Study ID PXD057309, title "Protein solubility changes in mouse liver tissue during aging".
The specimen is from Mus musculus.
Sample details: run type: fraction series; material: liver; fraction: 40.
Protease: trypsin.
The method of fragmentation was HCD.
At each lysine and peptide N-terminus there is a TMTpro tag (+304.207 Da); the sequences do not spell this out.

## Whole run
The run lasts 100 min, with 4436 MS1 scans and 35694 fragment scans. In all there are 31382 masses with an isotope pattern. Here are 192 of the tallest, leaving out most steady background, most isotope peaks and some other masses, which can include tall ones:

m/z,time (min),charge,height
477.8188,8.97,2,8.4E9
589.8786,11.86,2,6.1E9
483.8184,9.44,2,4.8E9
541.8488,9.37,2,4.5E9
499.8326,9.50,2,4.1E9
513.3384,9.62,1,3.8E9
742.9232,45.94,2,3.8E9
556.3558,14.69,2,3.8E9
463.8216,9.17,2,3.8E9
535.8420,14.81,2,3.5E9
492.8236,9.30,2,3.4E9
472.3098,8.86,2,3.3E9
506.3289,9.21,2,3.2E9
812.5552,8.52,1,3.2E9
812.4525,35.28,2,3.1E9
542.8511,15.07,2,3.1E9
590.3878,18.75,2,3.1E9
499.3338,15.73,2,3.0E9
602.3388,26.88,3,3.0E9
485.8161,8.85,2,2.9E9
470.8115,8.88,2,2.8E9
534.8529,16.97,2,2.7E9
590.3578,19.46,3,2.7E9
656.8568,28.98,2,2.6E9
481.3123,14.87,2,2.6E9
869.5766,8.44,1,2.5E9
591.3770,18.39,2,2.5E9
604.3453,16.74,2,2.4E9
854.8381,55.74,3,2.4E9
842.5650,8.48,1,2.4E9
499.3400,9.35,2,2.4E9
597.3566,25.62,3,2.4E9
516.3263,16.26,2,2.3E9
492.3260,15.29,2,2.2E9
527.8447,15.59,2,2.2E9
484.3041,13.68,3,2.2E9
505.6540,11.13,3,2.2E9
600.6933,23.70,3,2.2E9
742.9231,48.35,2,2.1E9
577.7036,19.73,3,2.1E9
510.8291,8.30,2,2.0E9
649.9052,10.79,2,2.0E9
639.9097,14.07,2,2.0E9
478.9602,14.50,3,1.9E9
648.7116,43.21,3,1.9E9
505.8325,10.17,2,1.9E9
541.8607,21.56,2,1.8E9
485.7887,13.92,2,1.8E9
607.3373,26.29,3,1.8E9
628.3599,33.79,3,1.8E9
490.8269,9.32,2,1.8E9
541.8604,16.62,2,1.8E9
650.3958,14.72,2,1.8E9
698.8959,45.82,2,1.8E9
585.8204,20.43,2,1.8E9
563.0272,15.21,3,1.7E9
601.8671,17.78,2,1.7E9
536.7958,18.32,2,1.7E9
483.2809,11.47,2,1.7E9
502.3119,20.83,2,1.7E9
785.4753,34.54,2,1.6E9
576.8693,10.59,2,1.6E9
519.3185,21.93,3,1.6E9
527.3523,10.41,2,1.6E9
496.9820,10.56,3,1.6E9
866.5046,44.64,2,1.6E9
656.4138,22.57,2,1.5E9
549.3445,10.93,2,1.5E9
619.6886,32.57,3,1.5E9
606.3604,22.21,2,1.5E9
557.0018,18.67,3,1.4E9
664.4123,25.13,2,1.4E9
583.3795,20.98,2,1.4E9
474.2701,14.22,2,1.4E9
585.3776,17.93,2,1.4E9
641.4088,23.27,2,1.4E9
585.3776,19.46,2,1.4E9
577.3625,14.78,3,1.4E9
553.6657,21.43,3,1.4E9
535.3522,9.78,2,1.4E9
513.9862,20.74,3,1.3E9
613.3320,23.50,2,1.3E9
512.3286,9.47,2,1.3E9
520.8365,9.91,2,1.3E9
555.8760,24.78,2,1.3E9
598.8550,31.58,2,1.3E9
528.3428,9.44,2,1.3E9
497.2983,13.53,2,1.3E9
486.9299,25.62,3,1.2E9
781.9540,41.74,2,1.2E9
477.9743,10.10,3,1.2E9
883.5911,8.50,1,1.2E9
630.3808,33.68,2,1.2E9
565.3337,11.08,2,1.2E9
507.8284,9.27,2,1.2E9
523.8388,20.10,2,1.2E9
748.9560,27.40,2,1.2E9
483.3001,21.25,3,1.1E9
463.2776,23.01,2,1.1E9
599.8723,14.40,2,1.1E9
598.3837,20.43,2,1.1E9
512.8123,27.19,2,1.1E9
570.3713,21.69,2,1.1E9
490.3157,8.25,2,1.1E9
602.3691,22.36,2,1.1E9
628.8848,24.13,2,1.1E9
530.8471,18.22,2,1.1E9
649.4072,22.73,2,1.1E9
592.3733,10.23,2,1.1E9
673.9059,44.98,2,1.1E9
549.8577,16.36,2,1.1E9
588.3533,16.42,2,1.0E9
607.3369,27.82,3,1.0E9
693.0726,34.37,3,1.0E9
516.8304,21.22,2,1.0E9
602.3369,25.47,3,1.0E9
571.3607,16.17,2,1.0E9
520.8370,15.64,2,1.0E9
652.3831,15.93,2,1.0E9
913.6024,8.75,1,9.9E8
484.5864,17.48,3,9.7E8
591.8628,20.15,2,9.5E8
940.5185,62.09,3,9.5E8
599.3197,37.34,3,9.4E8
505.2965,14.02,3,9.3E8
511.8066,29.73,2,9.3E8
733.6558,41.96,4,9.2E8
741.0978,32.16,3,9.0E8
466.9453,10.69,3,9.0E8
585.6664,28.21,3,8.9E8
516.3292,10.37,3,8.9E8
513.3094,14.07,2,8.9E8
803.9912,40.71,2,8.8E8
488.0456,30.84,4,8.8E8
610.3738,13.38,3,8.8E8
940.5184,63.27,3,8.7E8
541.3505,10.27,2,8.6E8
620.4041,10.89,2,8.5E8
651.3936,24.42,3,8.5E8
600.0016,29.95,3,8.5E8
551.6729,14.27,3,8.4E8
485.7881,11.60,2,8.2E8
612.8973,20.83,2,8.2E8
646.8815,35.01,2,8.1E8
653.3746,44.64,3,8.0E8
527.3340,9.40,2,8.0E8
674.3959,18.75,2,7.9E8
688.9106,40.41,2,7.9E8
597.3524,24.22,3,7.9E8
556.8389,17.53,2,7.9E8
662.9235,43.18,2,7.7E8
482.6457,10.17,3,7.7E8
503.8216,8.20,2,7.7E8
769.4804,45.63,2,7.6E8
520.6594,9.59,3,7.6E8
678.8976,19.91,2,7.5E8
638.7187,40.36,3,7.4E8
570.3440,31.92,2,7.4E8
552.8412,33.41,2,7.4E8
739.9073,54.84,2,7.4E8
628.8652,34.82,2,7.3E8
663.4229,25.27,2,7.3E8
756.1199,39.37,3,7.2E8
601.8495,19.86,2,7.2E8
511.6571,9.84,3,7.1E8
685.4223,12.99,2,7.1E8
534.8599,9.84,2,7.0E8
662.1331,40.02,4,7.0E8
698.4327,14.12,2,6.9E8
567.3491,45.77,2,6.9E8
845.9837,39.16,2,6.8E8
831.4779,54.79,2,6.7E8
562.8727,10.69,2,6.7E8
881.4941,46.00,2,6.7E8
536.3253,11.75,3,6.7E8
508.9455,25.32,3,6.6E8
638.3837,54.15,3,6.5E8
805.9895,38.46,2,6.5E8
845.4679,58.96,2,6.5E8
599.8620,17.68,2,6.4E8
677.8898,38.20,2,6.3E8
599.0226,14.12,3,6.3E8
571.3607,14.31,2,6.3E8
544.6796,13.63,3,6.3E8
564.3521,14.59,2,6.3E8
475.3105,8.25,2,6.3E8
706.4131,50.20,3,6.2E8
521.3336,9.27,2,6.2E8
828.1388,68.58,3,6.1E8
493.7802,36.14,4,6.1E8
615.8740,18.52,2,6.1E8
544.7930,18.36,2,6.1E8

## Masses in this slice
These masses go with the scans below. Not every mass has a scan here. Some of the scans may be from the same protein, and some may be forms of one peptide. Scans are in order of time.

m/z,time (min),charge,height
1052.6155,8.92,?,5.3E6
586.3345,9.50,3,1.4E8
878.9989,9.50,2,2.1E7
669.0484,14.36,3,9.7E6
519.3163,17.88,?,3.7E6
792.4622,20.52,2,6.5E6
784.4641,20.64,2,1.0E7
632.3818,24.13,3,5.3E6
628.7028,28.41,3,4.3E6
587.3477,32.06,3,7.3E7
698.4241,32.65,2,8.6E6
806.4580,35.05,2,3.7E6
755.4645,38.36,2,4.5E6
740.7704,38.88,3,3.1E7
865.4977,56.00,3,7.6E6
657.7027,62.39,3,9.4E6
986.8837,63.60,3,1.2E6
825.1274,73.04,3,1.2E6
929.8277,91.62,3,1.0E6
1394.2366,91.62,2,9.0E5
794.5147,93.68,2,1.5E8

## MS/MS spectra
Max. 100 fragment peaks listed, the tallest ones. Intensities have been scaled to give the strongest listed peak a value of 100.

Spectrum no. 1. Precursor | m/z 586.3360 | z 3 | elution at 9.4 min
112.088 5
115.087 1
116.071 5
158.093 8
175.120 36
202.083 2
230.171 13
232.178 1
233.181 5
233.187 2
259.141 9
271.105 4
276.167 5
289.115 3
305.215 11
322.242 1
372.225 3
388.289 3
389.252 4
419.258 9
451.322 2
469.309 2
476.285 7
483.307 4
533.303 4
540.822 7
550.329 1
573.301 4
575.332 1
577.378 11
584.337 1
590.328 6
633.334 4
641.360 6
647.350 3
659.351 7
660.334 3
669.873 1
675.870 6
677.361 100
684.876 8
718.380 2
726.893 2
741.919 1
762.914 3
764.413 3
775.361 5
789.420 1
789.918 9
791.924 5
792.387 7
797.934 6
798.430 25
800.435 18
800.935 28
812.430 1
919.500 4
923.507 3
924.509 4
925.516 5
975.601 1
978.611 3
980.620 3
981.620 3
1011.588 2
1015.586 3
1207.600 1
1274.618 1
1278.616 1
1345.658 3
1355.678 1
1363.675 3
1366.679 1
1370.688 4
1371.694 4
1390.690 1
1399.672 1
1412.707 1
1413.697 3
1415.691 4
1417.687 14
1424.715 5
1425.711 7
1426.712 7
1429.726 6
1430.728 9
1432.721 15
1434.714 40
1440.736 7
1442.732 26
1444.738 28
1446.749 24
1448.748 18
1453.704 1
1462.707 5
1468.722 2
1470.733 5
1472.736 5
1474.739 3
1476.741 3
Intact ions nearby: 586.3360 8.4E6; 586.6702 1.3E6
Assignments: 175.120 y1; 276.167 y2; 389.252 y3; 476.285 y4; 590.328 y5; 677.361 y6; 792.387 y7; 669.873 y9^2; 419.258 b1; 533.303 b2; 483.307 b3^2; 540.822 b4^2; 584.337 b5^2; 641.360 b6^2; 684.876 b7^2; 158.093 y1-NH3; 259.141 y2-NH3; 372.225 y3-NH3; 573.301 y5-NH3; 659.351 y6-H2O; 660.334 y6-NH3; 775.361 y7-NH3; 575.332 b5-H2O^2; 675.870 b7-H2O^2; 271.105 internal SNS-H2O; 289.115 internal SNS; 112.088 R-NH3 immonium; 305.215 intact tag
Rank 1: NNKDSNSLTR, very high, 99%
Protein: Fibrinogen alpha chain (Fga, E9PV24)

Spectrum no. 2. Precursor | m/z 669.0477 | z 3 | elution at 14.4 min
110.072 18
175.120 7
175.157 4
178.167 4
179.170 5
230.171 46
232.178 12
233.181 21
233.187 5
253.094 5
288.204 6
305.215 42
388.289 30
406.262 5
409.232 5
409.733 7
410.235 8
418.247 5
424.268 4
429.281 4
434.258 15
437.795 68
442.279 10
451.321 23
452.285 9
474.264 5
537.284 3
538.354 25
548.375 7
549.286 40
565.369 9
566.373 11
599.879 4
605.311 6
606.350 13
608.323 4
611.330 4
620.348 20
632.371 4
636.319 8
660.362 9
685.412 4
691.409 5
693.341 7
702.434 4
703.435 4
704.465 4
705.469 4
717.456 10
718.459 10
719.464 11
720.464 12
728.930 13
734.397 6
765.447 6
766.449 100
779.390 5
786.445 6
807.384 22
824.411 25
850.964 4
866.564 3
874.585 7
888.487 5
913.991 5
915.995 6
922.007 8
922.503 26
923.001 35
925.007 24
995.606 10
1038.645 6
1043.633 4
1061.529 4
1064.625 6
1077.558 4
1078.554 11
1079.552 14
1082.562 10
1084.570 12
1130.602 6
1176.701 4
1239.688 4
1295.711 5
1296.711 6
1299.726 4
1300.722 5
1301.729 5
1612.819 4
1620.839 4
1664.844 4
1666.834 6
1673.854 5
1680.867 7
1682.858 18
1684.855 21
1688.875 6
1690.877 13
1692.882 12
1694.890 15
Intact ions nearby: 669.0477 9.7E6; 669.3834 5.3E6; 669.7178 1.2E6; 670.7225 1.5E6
Assignments: 451.321 y1; 538.354 y2; 766.449 y4; 599.879 y5^2; 685.412 y7^2; 728.930 y8^2; 786.445 y9^2; 434.258 b1; 549.286 b2; 636.319 b3; 693.341 b4; 807.384 b5; 1239.688 b6; 620.348 b6^2; 734.397 b8^2; 660.362 b7-NH3^2; 406.262 a1; 608.323 a3; 779.390 a5; 691.409 internal SGNK; 305.215 intact tag
Rank 1: EDSGNKPMSK, very high, 99%
Protein: Survival of motor neuron-related-splicing factor 30 (Smndc1, Q8BGT7)

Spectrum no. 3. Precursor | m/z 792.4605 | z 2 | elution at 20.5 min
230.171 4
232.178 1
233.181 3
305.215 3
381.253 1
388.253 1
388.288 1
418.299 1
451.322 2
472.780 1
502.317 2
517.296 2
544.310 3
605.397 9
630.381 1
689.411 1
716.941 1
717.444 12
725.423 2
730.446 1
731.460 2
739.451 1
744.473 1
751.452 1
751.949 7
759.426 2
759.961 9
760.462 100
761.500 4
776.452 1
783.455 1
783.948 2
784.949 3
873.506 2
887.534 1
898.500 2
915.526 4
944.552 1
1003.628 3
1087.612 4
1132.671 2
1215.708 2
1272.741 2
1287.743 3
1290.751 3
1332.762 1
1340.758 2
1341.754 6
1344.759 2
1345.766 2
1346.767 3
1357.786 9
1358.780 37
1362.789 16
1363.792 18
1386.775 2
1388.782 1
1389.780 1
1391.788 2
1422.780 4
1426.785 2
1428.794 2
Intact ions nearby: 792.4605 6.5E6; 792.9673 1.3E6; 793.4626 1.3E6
Assignments: 451.322 y1; 605.397 y3; 761.500 y4; 381.253 y4^2; 1003.628 y6; 502.317 y6^2; 1132.671 y7; 744.473 y4-NH3; 517.296 b2-CH4SO; 630.381 b3-CH4SO; 759.426 b4-CH4SO; 915.526 b5-CH4SO; 760.462 p-CH4SO^2; 783.455 p-H2O^2; 783.948 p-NH3^2; 305.215 intact tag
Rank 1: M[Oxidation]ELERPGK, high, 90%
Protein: Fibrinogen alpha chain (Fga, E9PV24)

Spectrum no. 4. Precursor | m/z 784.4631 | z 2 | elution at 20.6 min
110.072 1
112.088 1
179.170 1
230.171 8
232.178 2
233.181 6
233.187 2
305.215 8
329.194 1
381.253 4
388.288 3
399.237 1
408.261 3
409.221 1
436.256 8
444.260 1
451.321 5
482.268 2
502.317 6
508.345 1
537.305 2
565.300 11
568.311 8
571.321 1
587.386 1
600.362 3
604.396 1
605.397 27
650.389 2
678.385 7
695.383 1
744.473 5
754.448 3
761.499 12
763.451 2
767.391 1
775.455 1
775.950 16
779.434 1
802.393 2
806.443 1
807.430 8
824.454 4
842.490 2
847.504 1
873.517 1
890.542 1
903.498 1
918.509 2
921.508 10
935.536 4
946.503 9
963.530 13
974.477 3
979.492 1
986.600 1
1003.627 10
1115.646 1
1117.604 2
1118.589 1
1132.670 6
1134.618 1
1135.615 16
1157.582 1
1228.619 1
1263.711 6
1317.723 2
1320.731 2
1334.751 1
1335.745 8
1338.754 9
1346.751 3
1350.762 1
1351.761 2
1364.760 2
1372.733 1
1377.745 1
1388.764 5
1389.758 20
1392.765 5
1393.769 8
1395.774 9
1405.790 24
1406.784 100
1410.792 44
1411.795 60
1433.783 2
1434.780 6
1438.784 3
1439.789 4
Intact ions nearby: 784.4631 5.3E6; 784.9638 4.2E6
Compared with scan 3, this peptide measures about 15.99 Da lighter. The peaks in common include scan 3's y1, y3, y4, y4^2, y6, y6^2 and y7.
Assignments: 451.321 y1; 508.345 y2; 605.397 y3; 761.499 y4; 381.253 y4^2; 890.542 y5; 1003.627 y6; 502.317 y6^2; 1132.670 y7; 436.256 b1; 565.300 b2; 678.385 b3; 807.430 b4; 963.530 b5; 482.268 b5^2; 1117.604 b7; 587.386 y3-H2O; 744.473 y4-NH3; 873.517 y5-NH3; 986.600 y6-NH3; 1115.646 y7-NH3; 946.503 b5-NH3; 408.261 a1; 537.305 a2; 650.389 a3; 779.434 a4; 935.536 a5; 775.455 p-H2O^2; 775.950 p-NH3^2; 399.237 internal LER; 112.088 R-NH3 immonium; 305.215 intact tag
Rank 1: MELERPGK, very high, 99%
Protein: Fibrinogen alpha chain (Fga, E9PV24)

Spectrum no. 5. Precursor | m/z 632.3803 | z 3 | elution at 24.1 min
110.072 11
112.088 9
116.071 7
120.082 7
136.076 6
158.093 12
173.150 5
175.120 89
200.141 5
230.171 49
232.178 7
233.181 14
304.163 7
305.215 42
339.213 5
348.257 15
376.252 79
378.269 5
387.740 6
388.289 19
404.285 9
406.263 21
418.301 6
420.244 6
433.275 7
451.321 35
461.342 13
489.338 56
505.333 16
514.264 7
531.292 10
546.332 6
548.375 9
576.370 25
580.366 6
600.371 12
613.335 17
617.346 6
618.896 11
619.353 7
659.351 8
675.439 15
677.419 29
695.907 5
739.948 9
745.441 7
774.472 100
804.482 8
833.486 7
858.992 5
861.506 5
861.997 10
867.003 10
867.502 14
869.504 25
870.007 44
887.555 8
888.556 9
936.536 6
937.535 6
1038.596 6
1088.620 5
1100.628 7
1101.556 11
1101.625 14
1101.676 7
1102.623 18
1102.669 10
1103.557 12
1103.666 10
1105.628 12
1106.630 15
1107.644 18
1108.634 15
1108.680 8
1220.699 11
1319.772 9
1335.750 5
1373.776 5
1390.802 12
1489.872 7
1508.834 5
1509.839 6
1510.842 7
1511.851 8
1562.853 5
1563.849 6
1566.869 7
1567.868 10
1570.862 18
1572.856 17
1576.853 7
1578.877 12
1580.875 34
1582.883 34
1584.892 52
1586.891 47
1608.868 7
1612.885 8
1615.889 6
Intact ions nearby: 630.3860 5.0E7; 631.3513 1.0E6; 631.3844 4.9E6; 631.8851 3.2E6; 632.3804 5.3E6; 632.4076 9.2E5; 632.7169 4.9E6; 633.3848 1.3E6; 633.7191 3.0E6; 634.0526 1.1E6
Assignments: 175.120 y1; 304.163 y2; 531.292 y4; 659.351 y5; 546.332 y6^2; 1220.699 y7; 1319.772 y8; 1390.802 y9; 695.907 y9^2; 1489.872 y10; 745.441 y10^2; 406.263 b1; 505.333 b2; 576.370 b3; 675.439 b4; 804.482 b5; 618.896 b6^2; 739.948 b8^2; 158.093 y1-NH3; 514.264 y4-NH3; 1373.776 y9-NH3; 378.269 a1; 548.375 a3; 112.088 R-NH3 immonium; 305.215 intact tag
Rank 1: TVAVEKQNLER, very high, 99%
Protein: Stromal interaction molecule 2 (Stim2, P83093)

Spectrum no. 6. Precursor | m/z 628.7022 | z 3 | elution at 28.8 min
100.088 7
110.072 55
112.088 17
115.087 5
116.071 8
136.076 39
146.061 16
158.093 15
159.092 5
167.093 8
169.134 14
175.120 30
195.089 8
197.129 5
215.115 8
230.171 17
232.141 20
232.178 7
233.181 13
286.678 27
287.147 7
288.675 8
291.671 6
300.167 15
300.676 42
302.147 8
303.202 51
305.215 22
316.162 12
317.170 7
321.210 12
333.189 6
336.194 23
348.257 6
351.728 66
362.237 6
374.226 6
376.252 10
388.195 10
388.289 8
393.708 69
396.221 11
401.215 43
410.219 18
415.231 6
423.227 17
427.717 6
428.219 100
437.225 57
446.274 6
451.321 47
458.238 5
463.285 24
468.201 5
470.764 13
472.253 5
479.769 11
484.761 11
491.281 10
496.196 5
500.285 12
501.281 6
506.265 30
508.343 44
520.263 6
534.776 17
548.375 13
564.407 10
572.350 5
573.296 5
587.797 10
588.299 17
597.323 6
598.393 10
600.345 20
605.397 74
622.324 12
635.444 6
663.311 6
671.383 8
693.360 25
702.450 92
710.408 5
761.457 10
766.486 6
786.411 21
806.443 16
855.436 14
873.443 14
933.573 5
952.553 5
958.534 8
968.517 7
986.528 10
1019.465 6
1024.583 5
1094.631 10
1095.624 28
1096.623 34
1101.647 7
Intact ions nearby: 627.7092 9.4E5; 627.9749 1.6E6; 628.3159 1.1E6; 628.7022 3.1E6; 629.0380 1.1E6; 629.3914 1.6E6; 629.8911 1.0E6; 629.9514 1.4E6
Assignments: 451.321 y1; 508.343 y2; 605.397 y3; 303.202 y3^2; 702.450 y4; 351.728 y4^2; 376.252 b1; 463.285 b2; 600.345 b3; 300.676 b3^2; 671.383 b4; 336.194 b4^2; 786.411 b5; 393.708 b5^2; 873.443 b6; 437.225 b6^2; 986.528 b7; 291.671 b3-H2O^2; 855.436 b6-H2O; 428.219 b6-H2O^2; 968.517 b7-H2O; 484.761 b7-H2O^2; 348.257 a1; 572.350 a3; 958.534 a7; 169.134 internal PV-CO; 197.129 internal PV; 110.072 H immonium; 305.215 intact tag
Rank 1: ASHADSIPVPPGK, very high, 99%
Protein: Ras and Rab interactor 3 (Rin3, P59729)

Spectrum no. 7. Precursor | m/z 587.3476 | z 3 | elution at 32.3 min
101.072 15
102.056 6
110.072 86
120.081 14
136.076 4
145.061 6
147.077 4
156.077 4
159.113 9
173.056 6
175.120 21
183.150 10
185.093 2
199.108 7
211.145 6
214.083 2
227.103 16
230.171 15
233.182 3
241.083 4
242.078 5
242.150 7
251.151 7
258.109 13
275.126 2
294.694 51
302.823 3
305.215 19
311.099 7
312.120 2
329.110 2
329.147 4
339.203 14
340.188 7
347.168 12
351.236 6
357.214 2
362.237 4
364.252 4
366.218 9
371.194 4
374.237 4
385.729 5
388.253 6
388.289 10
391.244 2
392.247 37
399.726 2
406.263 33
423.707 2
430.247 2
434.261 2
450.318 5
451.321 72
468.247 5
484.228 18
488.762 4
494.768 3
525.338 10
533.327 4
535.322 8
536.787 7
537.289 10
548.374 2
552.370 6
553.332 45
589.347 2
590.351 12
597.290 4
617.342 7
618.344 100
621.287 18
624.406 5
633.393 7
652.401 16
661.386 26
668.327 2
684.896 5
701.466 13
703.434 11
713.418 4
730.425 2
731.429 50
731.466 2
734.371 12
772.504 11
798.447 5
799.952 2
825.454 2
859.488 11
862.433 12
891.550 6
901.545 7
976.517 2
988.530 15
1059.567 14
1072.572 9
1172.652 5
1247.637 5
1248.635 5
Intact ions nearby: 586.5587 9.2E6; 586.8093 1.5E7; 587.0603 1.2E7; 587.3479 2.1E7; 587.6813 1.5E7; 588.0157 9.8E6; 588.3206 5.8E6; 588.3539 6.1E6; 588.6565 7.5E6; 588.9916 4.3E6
Assignments: 451.321 y1; 294.694 y2^2; 701.466 y3; 351.236 y3^2; 772.504 y4; 901.545 y5; 684.896 y9^2; 392.247 b1; 618.344 b3; 731.429 b4; 859.488 b5; 988.530 b6; 1059.567 b7; 1172.652 b8; 713.418 b4-H2O; 364.252 a1; 590.351 a3; 703.434 a4; 199.108 internal PE-CO; 227.103 internal PE; 242.150 internal IQ; 251.151 internal LH; 258.109 internal QE; 329.147 internal QEA; 340.188 internal PEI; 371.194 internal EIQ; 468.247 internal PEIQ; 597.290 internal PEIQE; 668.327 internal PEIQEA; 101.072 Q immonium; 102.056 E immonium; 110.072 H immonium; 305.215 intact tag
Rank 1: SPEIQEALHK, very high, 99%
Protein: Sterol 26-hydroxylase, mitochondrial (Cyp27a1, Q9DBG1)

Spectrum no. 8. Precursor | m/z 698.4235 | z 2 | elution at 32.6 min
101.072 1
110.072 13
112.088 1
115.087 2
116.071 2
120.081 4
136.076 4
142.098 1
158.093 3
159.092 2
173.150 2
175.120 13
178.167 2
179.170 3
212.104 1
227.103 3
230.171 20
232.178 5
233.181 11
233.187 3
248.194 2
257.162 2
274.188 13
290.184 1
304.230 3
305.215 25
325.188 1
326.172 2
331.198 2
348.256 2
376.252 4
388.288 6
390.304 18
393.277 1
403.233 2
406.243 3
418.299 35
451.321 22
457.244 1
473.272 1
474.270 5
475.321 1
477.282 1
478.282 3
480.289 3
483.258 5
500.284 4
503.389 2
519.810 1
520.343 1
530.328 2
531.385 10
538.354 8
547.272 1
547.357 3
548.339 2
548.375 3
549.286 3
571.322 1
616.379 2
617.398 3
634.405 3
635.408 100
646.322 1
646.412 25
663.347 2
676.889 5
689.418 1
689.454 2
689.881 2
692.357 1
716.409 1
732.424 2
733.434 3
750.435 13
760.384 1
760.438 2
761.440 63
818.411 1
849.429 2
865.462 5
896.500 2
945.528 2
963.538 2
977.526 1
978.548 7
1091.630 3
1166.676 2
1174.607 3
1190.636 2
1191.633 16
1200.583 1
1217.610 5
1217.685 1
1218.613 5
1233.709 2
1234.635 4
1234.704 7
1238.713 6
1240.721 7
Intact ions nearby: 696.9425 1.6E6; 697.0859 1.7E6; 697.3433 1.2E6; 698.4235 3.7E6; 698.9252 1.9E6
Assignments: 451.321 y1; 538.354 y2; 635.408 y3; 750.435 y4; 865.462 y5; 978.548 y6; 418.299 b1; 531.385 b2; 646.412 b3; 761.440 b4; 945.528 b6; 520.343 y2-H2O; 617.398 y3-H2O; 732.424 y4-H2O; 390.304 a1; 503.389 a2; 689.418 p-H2O^2; 305.215 intact tag
Rank 1: LLDDPSK, very high, 99%
Protein: SWI/SNF-related matrix-associated actin-dependent regulator of chromatin subfamily D member 2 (Smarcd2, Q99JR8) (or a close relative)

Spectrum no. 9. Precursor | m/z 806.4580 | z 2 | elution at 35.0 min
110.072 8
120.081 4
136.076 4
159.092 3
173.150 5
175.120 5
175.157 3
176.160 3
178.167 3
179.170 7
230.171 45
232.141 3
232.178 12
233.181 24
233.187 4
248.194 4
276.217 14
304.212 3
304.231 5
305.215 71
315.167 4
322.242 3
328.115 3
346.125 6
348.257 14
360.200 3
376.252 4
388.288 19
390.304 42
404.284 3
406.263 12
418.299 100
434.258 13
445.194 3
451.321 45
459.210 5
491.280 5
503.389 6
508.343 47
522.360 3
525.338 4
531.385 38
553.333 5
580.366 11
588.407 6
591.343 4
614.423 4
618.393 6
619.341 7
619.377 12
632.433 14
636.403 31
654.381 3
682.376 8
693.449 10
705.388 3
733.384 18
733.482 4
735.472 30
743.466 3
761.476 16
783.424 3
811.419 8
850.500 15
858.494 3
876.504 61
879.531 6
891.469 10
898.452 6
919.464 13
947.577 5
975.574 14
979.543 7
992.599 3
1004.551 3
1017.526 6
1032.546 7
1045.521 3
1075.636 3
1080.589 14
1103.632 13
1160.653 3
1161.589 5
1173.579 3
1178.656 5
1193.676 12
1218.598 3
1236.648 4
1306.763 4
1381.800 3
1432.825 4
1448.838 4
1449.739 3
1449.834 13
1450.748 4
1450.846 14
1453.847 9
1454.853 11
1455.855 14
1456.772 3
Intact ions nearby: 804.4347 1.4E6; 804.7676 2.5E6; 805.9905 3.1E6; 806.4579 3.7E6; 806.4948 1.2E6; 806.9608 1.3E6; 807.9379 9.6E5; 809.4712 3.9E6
Assignments: 451.321 y1; 580.366 y2; 693.449 y3; 879.531 y4; 1178.656 y7; 434.258 b1; 491.280 b2; 619.341 b3; 733.384 b4; 919.464 b5; 1032.546 b6; 1161.589 b7; 1103.632 y6-H2O; 1160.653 y7-H2O; 406.263 a1; 591.343 a3; 705.388 a4; 891.469 a5; 1004.551 a6; 159.092 W immonium; 305.215 intact tag
Rank 1: EGQNWLEK, very high, 99%
Protein: Signal peptidase complex catalytic subunit SEC11C (Sec11c, Q9D8V7)
Probable co-eluting peptide: LITEDVQGK, 2+, precursor 805.99. Ions: 508.343 y2; 531.385 b2; 632.433 b3; 636.403 y3; 735.472 y4; 761.476 b4; 850.500 y5; 876.504 b5; 975.574 b6; 979.543 y6; 1080.589 y7; 1193.676 y8

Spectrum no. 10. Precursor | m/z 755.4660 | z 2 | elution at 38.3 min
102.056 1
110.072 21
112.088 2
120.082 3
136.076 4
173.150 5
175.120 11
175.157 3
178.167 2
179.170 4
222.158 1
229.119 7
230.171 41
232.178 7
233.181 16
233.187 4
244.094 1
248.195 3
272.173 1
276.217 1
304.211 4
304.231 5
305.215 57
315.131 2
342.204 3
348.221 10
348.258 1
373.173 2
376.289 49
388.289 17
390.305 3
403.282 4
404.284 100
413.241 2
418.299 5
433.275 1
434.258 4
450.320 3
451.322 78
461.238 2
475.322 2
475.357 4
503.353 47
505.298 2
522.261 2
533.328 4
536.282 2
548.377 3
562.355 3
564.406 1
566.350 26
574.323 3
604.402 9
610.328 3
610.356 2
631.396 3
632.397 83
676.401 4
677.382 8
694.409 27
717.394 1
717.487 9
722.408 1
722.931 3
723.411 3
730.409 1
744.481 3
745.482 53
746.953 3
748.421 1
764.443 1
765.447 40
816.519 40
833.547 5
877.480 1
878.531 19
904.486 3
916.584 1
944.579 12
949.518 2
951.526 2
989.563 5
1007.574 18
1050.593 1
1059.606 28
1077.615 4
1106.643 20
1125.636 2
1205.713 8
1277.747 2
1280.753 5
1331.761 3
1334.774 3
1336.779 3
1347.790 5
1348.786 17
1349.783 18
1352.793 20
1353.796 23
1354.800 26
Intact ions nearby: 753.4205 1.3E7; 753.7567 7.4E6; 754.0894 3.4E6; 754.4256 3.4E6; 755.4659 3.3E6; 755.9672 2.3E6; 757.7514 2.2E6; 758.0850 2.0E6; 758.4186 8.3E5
Assignments: 451.322 y1; 566.350 y2; 694.409 y3; 765.447 y4; 878.531 y5; 1007.574 y6; 1106.643 y7; 404.284 b1; 503.353 b2; 632.397 b3; 745.482 b4; 816.519 b5; 944.579 b6; 1059.606 b7; 676.401 y3-H2O; 677.382 y3-NH3; 748.421 y4-NH3; 989.563 y6-H2O; 376.289 a1; 475.357 a2; 604.402 a3; 717.487 a4; 916.584 a6; 746.953 p-NH3^2; 229.119 internal VE; 244.094 internal QD; 315.131 internal AQD; 342.204 internal VEL; 413.241 internal VELA; 102.056 E immonium; 305.215 intact tag
Rank 1: VVELAQDK, very high, 99%
Protein: Ras and Rab interactor 3 (Rin3, P59729)

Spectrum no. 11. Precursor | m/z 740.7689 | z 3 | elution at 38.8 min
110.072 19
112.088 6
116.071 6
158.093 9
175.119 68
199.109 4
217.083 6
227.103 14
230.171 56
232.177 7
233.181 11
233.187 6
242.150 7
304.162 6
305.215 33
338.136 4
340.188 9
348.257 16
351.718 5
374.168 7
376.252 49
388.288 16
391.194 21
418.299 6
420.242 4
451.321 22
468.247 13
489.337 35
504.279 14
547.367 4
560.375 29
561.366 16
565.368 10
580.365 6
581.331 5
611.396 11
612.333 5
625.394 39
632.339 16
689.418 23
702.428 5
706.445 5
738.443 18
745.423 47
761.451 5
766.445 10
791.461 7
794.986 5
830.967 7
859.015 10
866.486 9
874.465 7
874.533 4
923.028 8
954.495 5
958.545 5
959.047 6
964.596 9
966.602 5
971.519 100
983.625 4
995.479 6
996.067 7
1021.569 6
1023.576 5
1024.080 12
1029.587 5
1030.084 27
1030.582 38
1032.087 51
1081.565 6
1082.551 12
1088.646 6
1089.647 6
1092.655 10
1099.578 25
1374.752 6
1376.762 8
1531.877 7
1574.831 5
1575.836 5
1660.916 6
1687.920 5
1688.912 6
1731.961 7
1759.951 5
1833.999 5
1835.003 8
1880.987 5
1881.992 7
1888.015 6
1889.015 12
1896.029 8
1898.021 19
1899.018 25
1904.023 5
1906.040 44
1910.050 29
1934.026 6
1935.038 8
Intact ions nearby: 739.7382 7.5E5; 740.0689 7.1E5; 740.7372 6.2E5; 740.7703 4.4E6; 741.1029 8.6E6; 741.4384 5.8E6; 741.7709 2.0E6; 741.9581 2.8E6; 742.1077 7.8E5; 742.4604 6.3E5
Assignments: 175.119 y1; 304.162 y2; 391.194 y3; 504.279 y4; 632.339 y5; 745.423 y6; 874.465 y7; 971.519 y8; 1099.578 y9; 1531.877 y10; 766.445 y10^2; 1660.916 y11; 830.967 y11^2; 1731.961 y12; 866.486 y12^2; 923.028 y13^2; 376.252 b1; 489.337 b2; 560.375 b3; 689.418 b4; 561.366 b5^2; 625.394 b6^2; 738.443 b8^2; 794.986 b9^2; 859.015 b10^2; 158.093 y1-NH3; 374.168 y3-NH3; 954.495 y8-NH3; 1081.565 y9-H2O; 1082.551 y9-NH3; 348.257 a1; 199.109 internal PE-CO; 217.083 internal SE; 227.103 internal PE; 242.150 internal LQ; 340.188 internal PEL; 468.247 internal QPEL; 581.331 internal PELQI; 761.451 internal AEKQ; 112.088 R-NH3 immonium; 305.215 intact tag
Rank 1: ALAEKQPELQISER, very high, 99%
Protein: Deoxynucleoside triphosphate triphosphohydrolase SAMHD1 (Samhd1, Q60710)

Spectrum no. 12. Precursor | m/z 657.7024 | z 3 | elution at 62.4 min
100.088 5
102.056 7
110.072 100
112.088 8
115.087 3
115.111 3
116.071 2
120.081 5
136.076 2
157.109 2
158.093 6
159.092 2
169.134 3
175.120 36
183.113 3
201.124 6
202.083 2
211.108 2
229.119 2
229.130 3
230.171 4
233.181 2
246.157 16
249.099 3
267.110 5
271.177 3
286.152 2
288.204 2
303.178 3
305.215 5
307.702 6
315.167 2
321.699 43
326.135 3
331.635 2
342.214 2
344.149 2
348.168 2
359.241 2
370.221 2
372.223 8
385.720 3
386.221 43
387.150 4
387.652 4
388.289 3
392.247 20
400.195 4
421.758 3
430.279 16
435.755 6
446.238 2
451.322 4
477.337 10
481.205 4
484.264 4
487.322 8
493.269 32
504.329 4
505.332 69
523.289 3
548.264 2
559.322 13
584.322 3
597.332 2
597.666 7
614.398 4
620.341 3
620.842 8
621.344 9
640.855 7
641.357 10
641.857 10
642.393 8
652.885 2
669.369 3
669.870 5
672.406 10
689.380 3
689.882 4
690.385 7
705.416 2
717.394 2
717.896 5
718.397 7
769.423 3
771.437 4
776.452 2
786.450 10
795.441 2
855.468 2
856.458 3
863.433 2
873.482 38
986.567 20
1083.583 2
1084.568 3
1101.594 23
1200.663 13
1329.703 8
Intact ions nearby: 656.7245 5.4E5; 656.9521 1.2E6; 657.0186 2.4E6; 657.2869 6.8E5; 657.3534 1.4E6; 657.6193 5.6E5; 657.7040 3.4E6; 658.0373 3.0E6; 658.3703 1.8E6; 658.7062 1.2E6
Assignments: 175.120 y1; 288.204 y2; 359.241 y3; 430.279 y4; 559.322 y5; 672.406 y6; 786.450 y7; 873.482 y8; 986.567 y9; 1101.594 y10; 1200.663 y11; 1329.703 y12; 392.247 b1; 505.332 b2; 642.393 b3; 321.699 b3^2; 771.437 b4; 386.221 b4^2; 435.755 b5^2; 493.269 b6^2; 157.109 y1-H2O; 158.093 y1-NH3; 271.177 y2-NH3; 342.214 y3-NH3; 769.423 y7-NH3; 855.468 y8-H2O; 856.458 y8-NH3; 1083.583 y10-H2O; 1084.568 y10-NH3; 487.322 b2-H2O; 484.264 b6-H2O^2; 584.322 b8-H2O^2; 477.337 a2; 614.398 a3; 183.113 internal IS-H2O; 201.124 internal IS; 202.083 internal SN; 211.108 internal EV-H2O; 229.119 internal EV; 249.099 internal HE-H2O; 267.110 internal HE; 315.167 internal ISN; 326.135 internal EVD-H2O; 344.149 internal EVD; 481.205 internal HEVD; 102.056 E immonium; 110.072 H immonium; 112.088 R-NH3 immonium; 305.215 intact tag
Rank 1: SIHEVDISNLEAALR, very high, 99%
Protein: Pleckstrin homology domain-containing family A member 6 (Plekha6, Q7TQG1)

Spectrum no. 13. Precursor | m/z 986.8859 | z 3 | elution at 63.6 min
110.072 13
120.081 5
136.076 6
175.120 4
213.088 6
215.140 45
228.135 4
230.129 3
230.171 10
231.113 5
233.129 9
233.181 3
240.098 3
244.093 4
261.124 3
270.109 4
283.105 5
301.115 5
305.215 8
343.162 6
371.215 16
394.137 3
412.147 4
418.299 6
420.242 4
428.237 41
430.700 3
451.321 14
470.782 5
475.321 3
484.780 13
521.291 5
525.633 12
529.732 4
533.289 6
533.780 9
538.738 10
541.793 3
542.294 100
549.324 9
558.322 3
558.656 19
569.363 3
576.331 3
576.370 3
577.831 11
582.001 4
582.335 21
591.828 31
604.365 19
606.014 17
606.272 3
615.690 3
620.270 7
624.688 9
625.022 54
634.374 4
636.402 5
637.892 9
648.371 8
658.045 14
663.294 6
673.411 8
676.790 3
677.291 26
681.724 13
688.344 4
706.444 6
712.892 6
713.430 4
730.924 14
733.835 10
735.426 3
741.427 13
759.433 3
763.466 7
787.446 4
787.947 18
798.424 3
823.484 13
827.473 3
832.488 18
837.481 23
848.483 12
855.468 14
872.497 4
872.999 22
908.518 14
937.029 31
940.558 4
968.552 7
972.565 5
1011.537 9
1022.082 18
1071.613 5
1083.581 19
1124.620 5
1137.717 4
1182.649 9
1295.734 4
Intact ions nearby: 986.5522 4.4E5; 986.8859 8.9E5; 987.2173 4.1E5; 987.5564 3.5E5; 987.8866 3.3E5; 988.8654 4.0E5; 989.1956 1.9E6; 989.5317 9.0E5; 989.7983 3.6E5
Assignments: 215.140 y2; 1137.717 b5; 569.363 b5^2; 637.892 b6^2; 673.411 b7^2; 730.924 b8^2; 759.433 b9^2; 787.947 b10^2; 837.481 b11^2; 872.999 b12^2; 908.518 b13^2; 937.029 b14^2; 1022.082 b16^2; 1071.613 b17^2; 228.135 internal GVA; 244.093 internal ADG; 301.115 internal ADGG; 343.162 internal LDN; 110.072 H immonium; 136.076 Y immonium; 305.215 intact tag
Rank 1: TKAVEHADGGVAAGVAVLDNPYPV, very high, 99%
Protein: Glutathione synthetase (Gss, P51855)

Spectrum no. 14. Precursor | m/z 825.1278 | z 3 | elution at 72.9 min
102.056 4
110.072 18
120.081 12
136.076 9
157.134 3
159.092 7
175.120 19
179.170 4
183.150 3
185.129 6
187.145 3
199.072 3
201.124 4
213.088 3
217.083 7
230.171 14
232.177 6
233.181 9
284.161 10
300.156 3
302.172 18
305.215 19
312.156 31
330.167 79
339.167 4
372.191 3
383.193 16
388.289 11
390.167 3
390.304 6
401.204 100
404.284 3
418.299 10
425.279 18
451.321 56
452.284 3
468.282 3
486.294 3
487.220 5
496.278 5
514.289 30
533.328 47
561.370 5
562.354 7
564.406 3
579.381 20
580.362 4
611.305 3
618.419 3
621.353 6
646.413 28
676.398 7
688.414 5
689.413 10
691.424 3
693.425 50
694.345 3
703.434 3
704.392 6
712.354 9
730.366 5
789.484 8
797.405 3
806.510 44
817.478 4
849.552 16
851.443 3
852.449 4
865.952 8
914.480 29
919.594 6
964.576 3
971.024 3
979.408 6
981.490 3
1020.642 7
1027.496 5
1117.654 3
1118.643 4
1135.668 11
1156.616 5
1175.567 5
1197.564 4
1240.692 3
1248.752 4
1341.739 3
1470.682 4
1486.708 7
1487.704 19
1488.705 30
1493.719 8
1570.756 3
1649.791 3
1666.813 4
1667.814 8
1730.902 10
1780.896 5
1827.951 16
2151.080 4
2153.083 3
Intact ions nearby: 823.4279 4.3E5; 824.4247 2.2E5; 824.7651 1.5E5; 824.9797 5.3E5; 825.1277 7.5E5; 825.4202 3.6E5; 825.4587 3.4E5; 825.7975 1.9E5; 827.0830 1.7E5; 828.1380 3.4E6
Assignments: 451.321 y1; 580.362 y2; 849.552 y4; 425.279 y4^2; 964.576 y5; 1240.692 y7; 1341.739 y8; 1730.902 y11; 865.952 y11^2; 1827.951 y12; 914.480 y12^2; 971.024 y13^2; 418.299 b1; 533.328 b2; 646.413 b3; 562.354 y2-H2O; 390.304 a1; 618.419 a3; 390.167 internal PYE; 487.220 internal PPYE; 102.056 E immonium; 120.081 F immonium; 136.076 Y immonium; 305.215 intact tag
Rank 1: LDLPPYETFEDLREK, very high, 99%
Protein: E3 ubiquitin-protein ligase NEDD4-like (Nedd4l, Q8CFI0)

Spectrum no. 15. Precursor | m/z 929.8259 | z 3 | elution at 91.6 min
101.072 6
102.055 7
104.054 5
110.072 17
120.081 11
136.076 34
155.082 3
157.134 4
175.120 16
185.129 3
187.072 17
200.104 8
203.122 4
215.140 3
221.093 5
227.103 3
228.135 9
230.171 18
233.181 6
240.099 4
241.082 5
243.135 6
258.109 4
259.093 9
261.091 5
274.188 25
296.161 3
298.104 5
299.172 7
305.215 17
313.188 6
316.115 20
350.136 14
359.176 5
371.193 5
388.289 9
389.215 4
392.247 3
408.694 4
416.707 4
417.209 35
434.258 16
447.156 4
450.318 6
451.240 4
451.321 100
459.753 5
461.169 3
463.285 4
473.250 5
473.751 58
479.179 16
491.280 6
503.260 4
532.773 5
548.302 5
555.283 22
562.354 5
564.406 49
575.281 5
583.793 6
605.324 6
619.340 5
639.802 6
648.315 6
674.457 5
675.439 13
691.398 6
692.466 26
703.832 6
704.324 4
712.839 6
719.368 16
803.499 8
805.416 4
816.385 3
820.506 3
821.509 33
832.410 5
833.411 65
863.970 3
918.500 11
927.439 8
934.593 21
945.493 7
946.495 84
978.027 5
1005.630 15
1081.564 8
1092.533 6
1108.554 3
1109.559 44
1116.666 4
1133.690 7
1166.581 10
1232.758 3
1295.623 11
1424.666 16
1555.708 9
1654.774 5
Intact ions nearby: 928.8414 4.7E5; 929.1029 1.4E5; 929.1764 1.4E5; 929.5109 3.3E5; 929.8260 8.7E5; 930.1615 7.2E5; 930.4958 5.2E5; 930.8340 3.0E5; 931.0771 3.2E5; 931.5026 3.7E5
Assignments: 451.321 y1; 564.406 y2; 692.466 y3; 821.509 y4; 934.593 y5; 1005.630 y6; 1133.690 y7; 1232.758 y8; 978.027 y14^2; 434.258 b1; 491.280 b2; 548.302 b3; 605.324 b4; 719.368 b5; 833.411 b6; 946.495 b7; 1109.559 b8; 1166.581 b9; 1295.623 b10; 1424.666 b11; 1555.708 b12; 1654.774 b13; 674.457 y3-H2O; 675.439 y3-NH3; 803.499 y4-H2O; 1116.666 y7-NH3; 816.385 b6-NH3; 1092.533 b8-NH3; 463.285 a2; 805.416 a6; 918.500 a7; 1081.564 a8; 157.134 internal AL-CO; 185.129 internal AL; 187.072 internal GE; 200.104 internal QA; 215.140 internal LE-CO; 221.093 internal YG; 228.135 internal NL; 240.099 internal EQ-H2O; 241.082 internal EE-H2O; 243.135 internal LE; 258.109 internal EQ; 259.093 internal EE; 261.091 internal EM; 298.104 internal GEE-H2O; 299.172 internal VQA; 313.188 internal QAL; 316.115 internal GEE; 350.136 internal YGE; 359.176 internal MVQ; 371.193 internal LEQ; 447.156 internal GEEM; 479.179 internal YGEE; 101.072 Q immonium; 102.055 E immonium; 104.054 M immonium; 136.076 Y immonium; 305.215 intact tag
Rank 1: EGGGNNLYGEEMVQALEQLK, very high, 99%
Protein: Glutathione synthetase (Gss, P51855)

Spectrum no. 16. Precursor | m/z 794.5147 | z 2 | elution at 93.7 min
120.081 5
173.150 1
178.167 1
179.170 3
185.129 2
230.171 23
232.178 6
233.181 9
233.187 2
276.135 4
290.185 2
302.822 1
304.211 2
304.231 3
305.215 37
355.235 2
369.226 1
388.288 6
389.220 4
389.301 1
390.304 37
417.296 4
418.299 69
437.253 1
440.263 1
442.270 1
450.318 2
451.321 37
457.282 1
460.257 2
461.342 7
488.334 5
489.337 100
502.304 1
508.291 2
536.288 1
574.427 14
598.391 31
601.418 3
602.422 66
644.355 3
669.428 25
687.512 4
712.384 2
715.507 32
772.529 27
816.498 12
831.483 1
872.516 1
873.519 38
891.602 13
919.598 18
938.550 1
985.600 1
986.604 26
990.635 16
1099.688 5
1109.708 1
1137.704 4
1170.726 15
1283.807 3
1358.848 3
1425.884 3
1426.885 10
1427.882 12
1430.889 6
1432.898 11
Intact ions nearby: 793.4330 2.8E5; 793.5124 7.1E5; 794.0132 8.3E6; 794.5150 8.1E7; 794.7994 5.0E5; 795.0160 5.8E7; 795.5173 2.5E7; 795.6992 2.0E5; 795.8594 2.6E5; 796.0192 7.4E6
Assignments: 451.321 y1; 598.391 y2; 669.428 y3; 816.498 y4; 873.519 y5; 986.604 y6; 1099.688 y7; 1170.726 y8; 418.299 b1; 489.337 b2; 602.422 b3; 715.507 b4; 772.529 b5; 919.598 b6; 990.635 b7; 1137.704 b8; 390.304 a1; 461.342 a2; 574.427 a3; 687.512 a4; 891.602 a6; 1109.708 a8; 185.129 internal AI; 276.135 internal GFA; 355.235 internal AILG; 389.220 internal LGFA; 120.081 F immonium; 305.215 intact tag
Rank 1: IAILGFAFK, very high, 99%
Protein: UDP-glucose 6-dehydrogenase (Ugdh, O70475)

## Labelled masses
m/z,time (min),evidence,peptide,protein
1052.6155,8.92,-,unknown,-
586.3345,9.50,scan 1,NNKDSNSLTR,Fga
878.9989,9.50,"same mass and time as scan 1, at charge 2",NNKDSNSLTR,Fga
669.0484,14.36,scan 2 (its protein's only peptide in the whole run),EDSGNKPMSK,Smndc1 (rests on one peptide)
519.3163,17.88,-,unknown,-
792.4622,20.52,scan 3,M[Oxidation]ELERPGK,Fga
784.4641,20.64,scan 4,MELERPGK,Fga
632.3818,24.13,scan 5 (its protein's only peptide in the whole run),TVAVEKQNLER,Stim2 (rests on one peptide)
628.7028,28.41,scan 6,ASHADSIPVPPGK,Rin3
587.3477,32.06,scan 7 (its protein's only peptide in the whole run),SPEIQEALHK,Cyp27a1 (rests on one peptide)
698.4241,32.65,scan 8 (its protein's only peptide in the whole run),LLDDPSK,Smarcd2 (or a close relative) (rests on one peptide)
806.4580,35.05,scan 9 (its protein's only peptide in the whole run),EGQNWLEK,Sec11c (rests on one peptide)
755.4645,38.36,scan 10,VVELAQDK,Rin3
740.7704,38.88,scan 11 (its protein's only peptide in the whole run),ALAEKQPELQISER,Samhd1 (rests on one peptide)
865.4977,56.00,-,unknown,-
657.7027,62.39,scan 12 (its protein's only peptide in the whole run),SIHEVDISNLEAALR,Plekha6 (rests on one peptide)
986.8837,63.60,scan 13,TKAVEHADGGVAAGVAVLDNPYPV,Gss
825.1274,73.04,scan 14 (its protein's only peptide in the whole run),LDLPPYETFEDLREK,Nedd4l (rests on one peptide)
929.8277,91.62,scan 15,EGGGNNLYGEEMVQALEQLK,Gss
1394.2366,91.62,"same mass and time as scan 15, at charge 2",EGGGNNLYGEEMVQALEQLK,Gss
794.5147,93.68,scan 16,IAILGFAFK,Ugdh

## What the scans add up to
- Scans 1, 3 and 4: 2 peptides of Fibrinogen alpha chain (Fga, E9PV24). These scans cover residues 99-108 and 260-267 of its 789 residues.
- Scans 6 and 10: 2 peptides of Ras and Rab interactor 3 (Rin3, P59729). These scans cover residues 441-453 and 602-609 of its 980 residues.
- Scans 13 and 15: 2 peptides of Glutathione synthetase (Gss, P51855). These scans cover residues 368-387 and 451-474 of its 474 residues.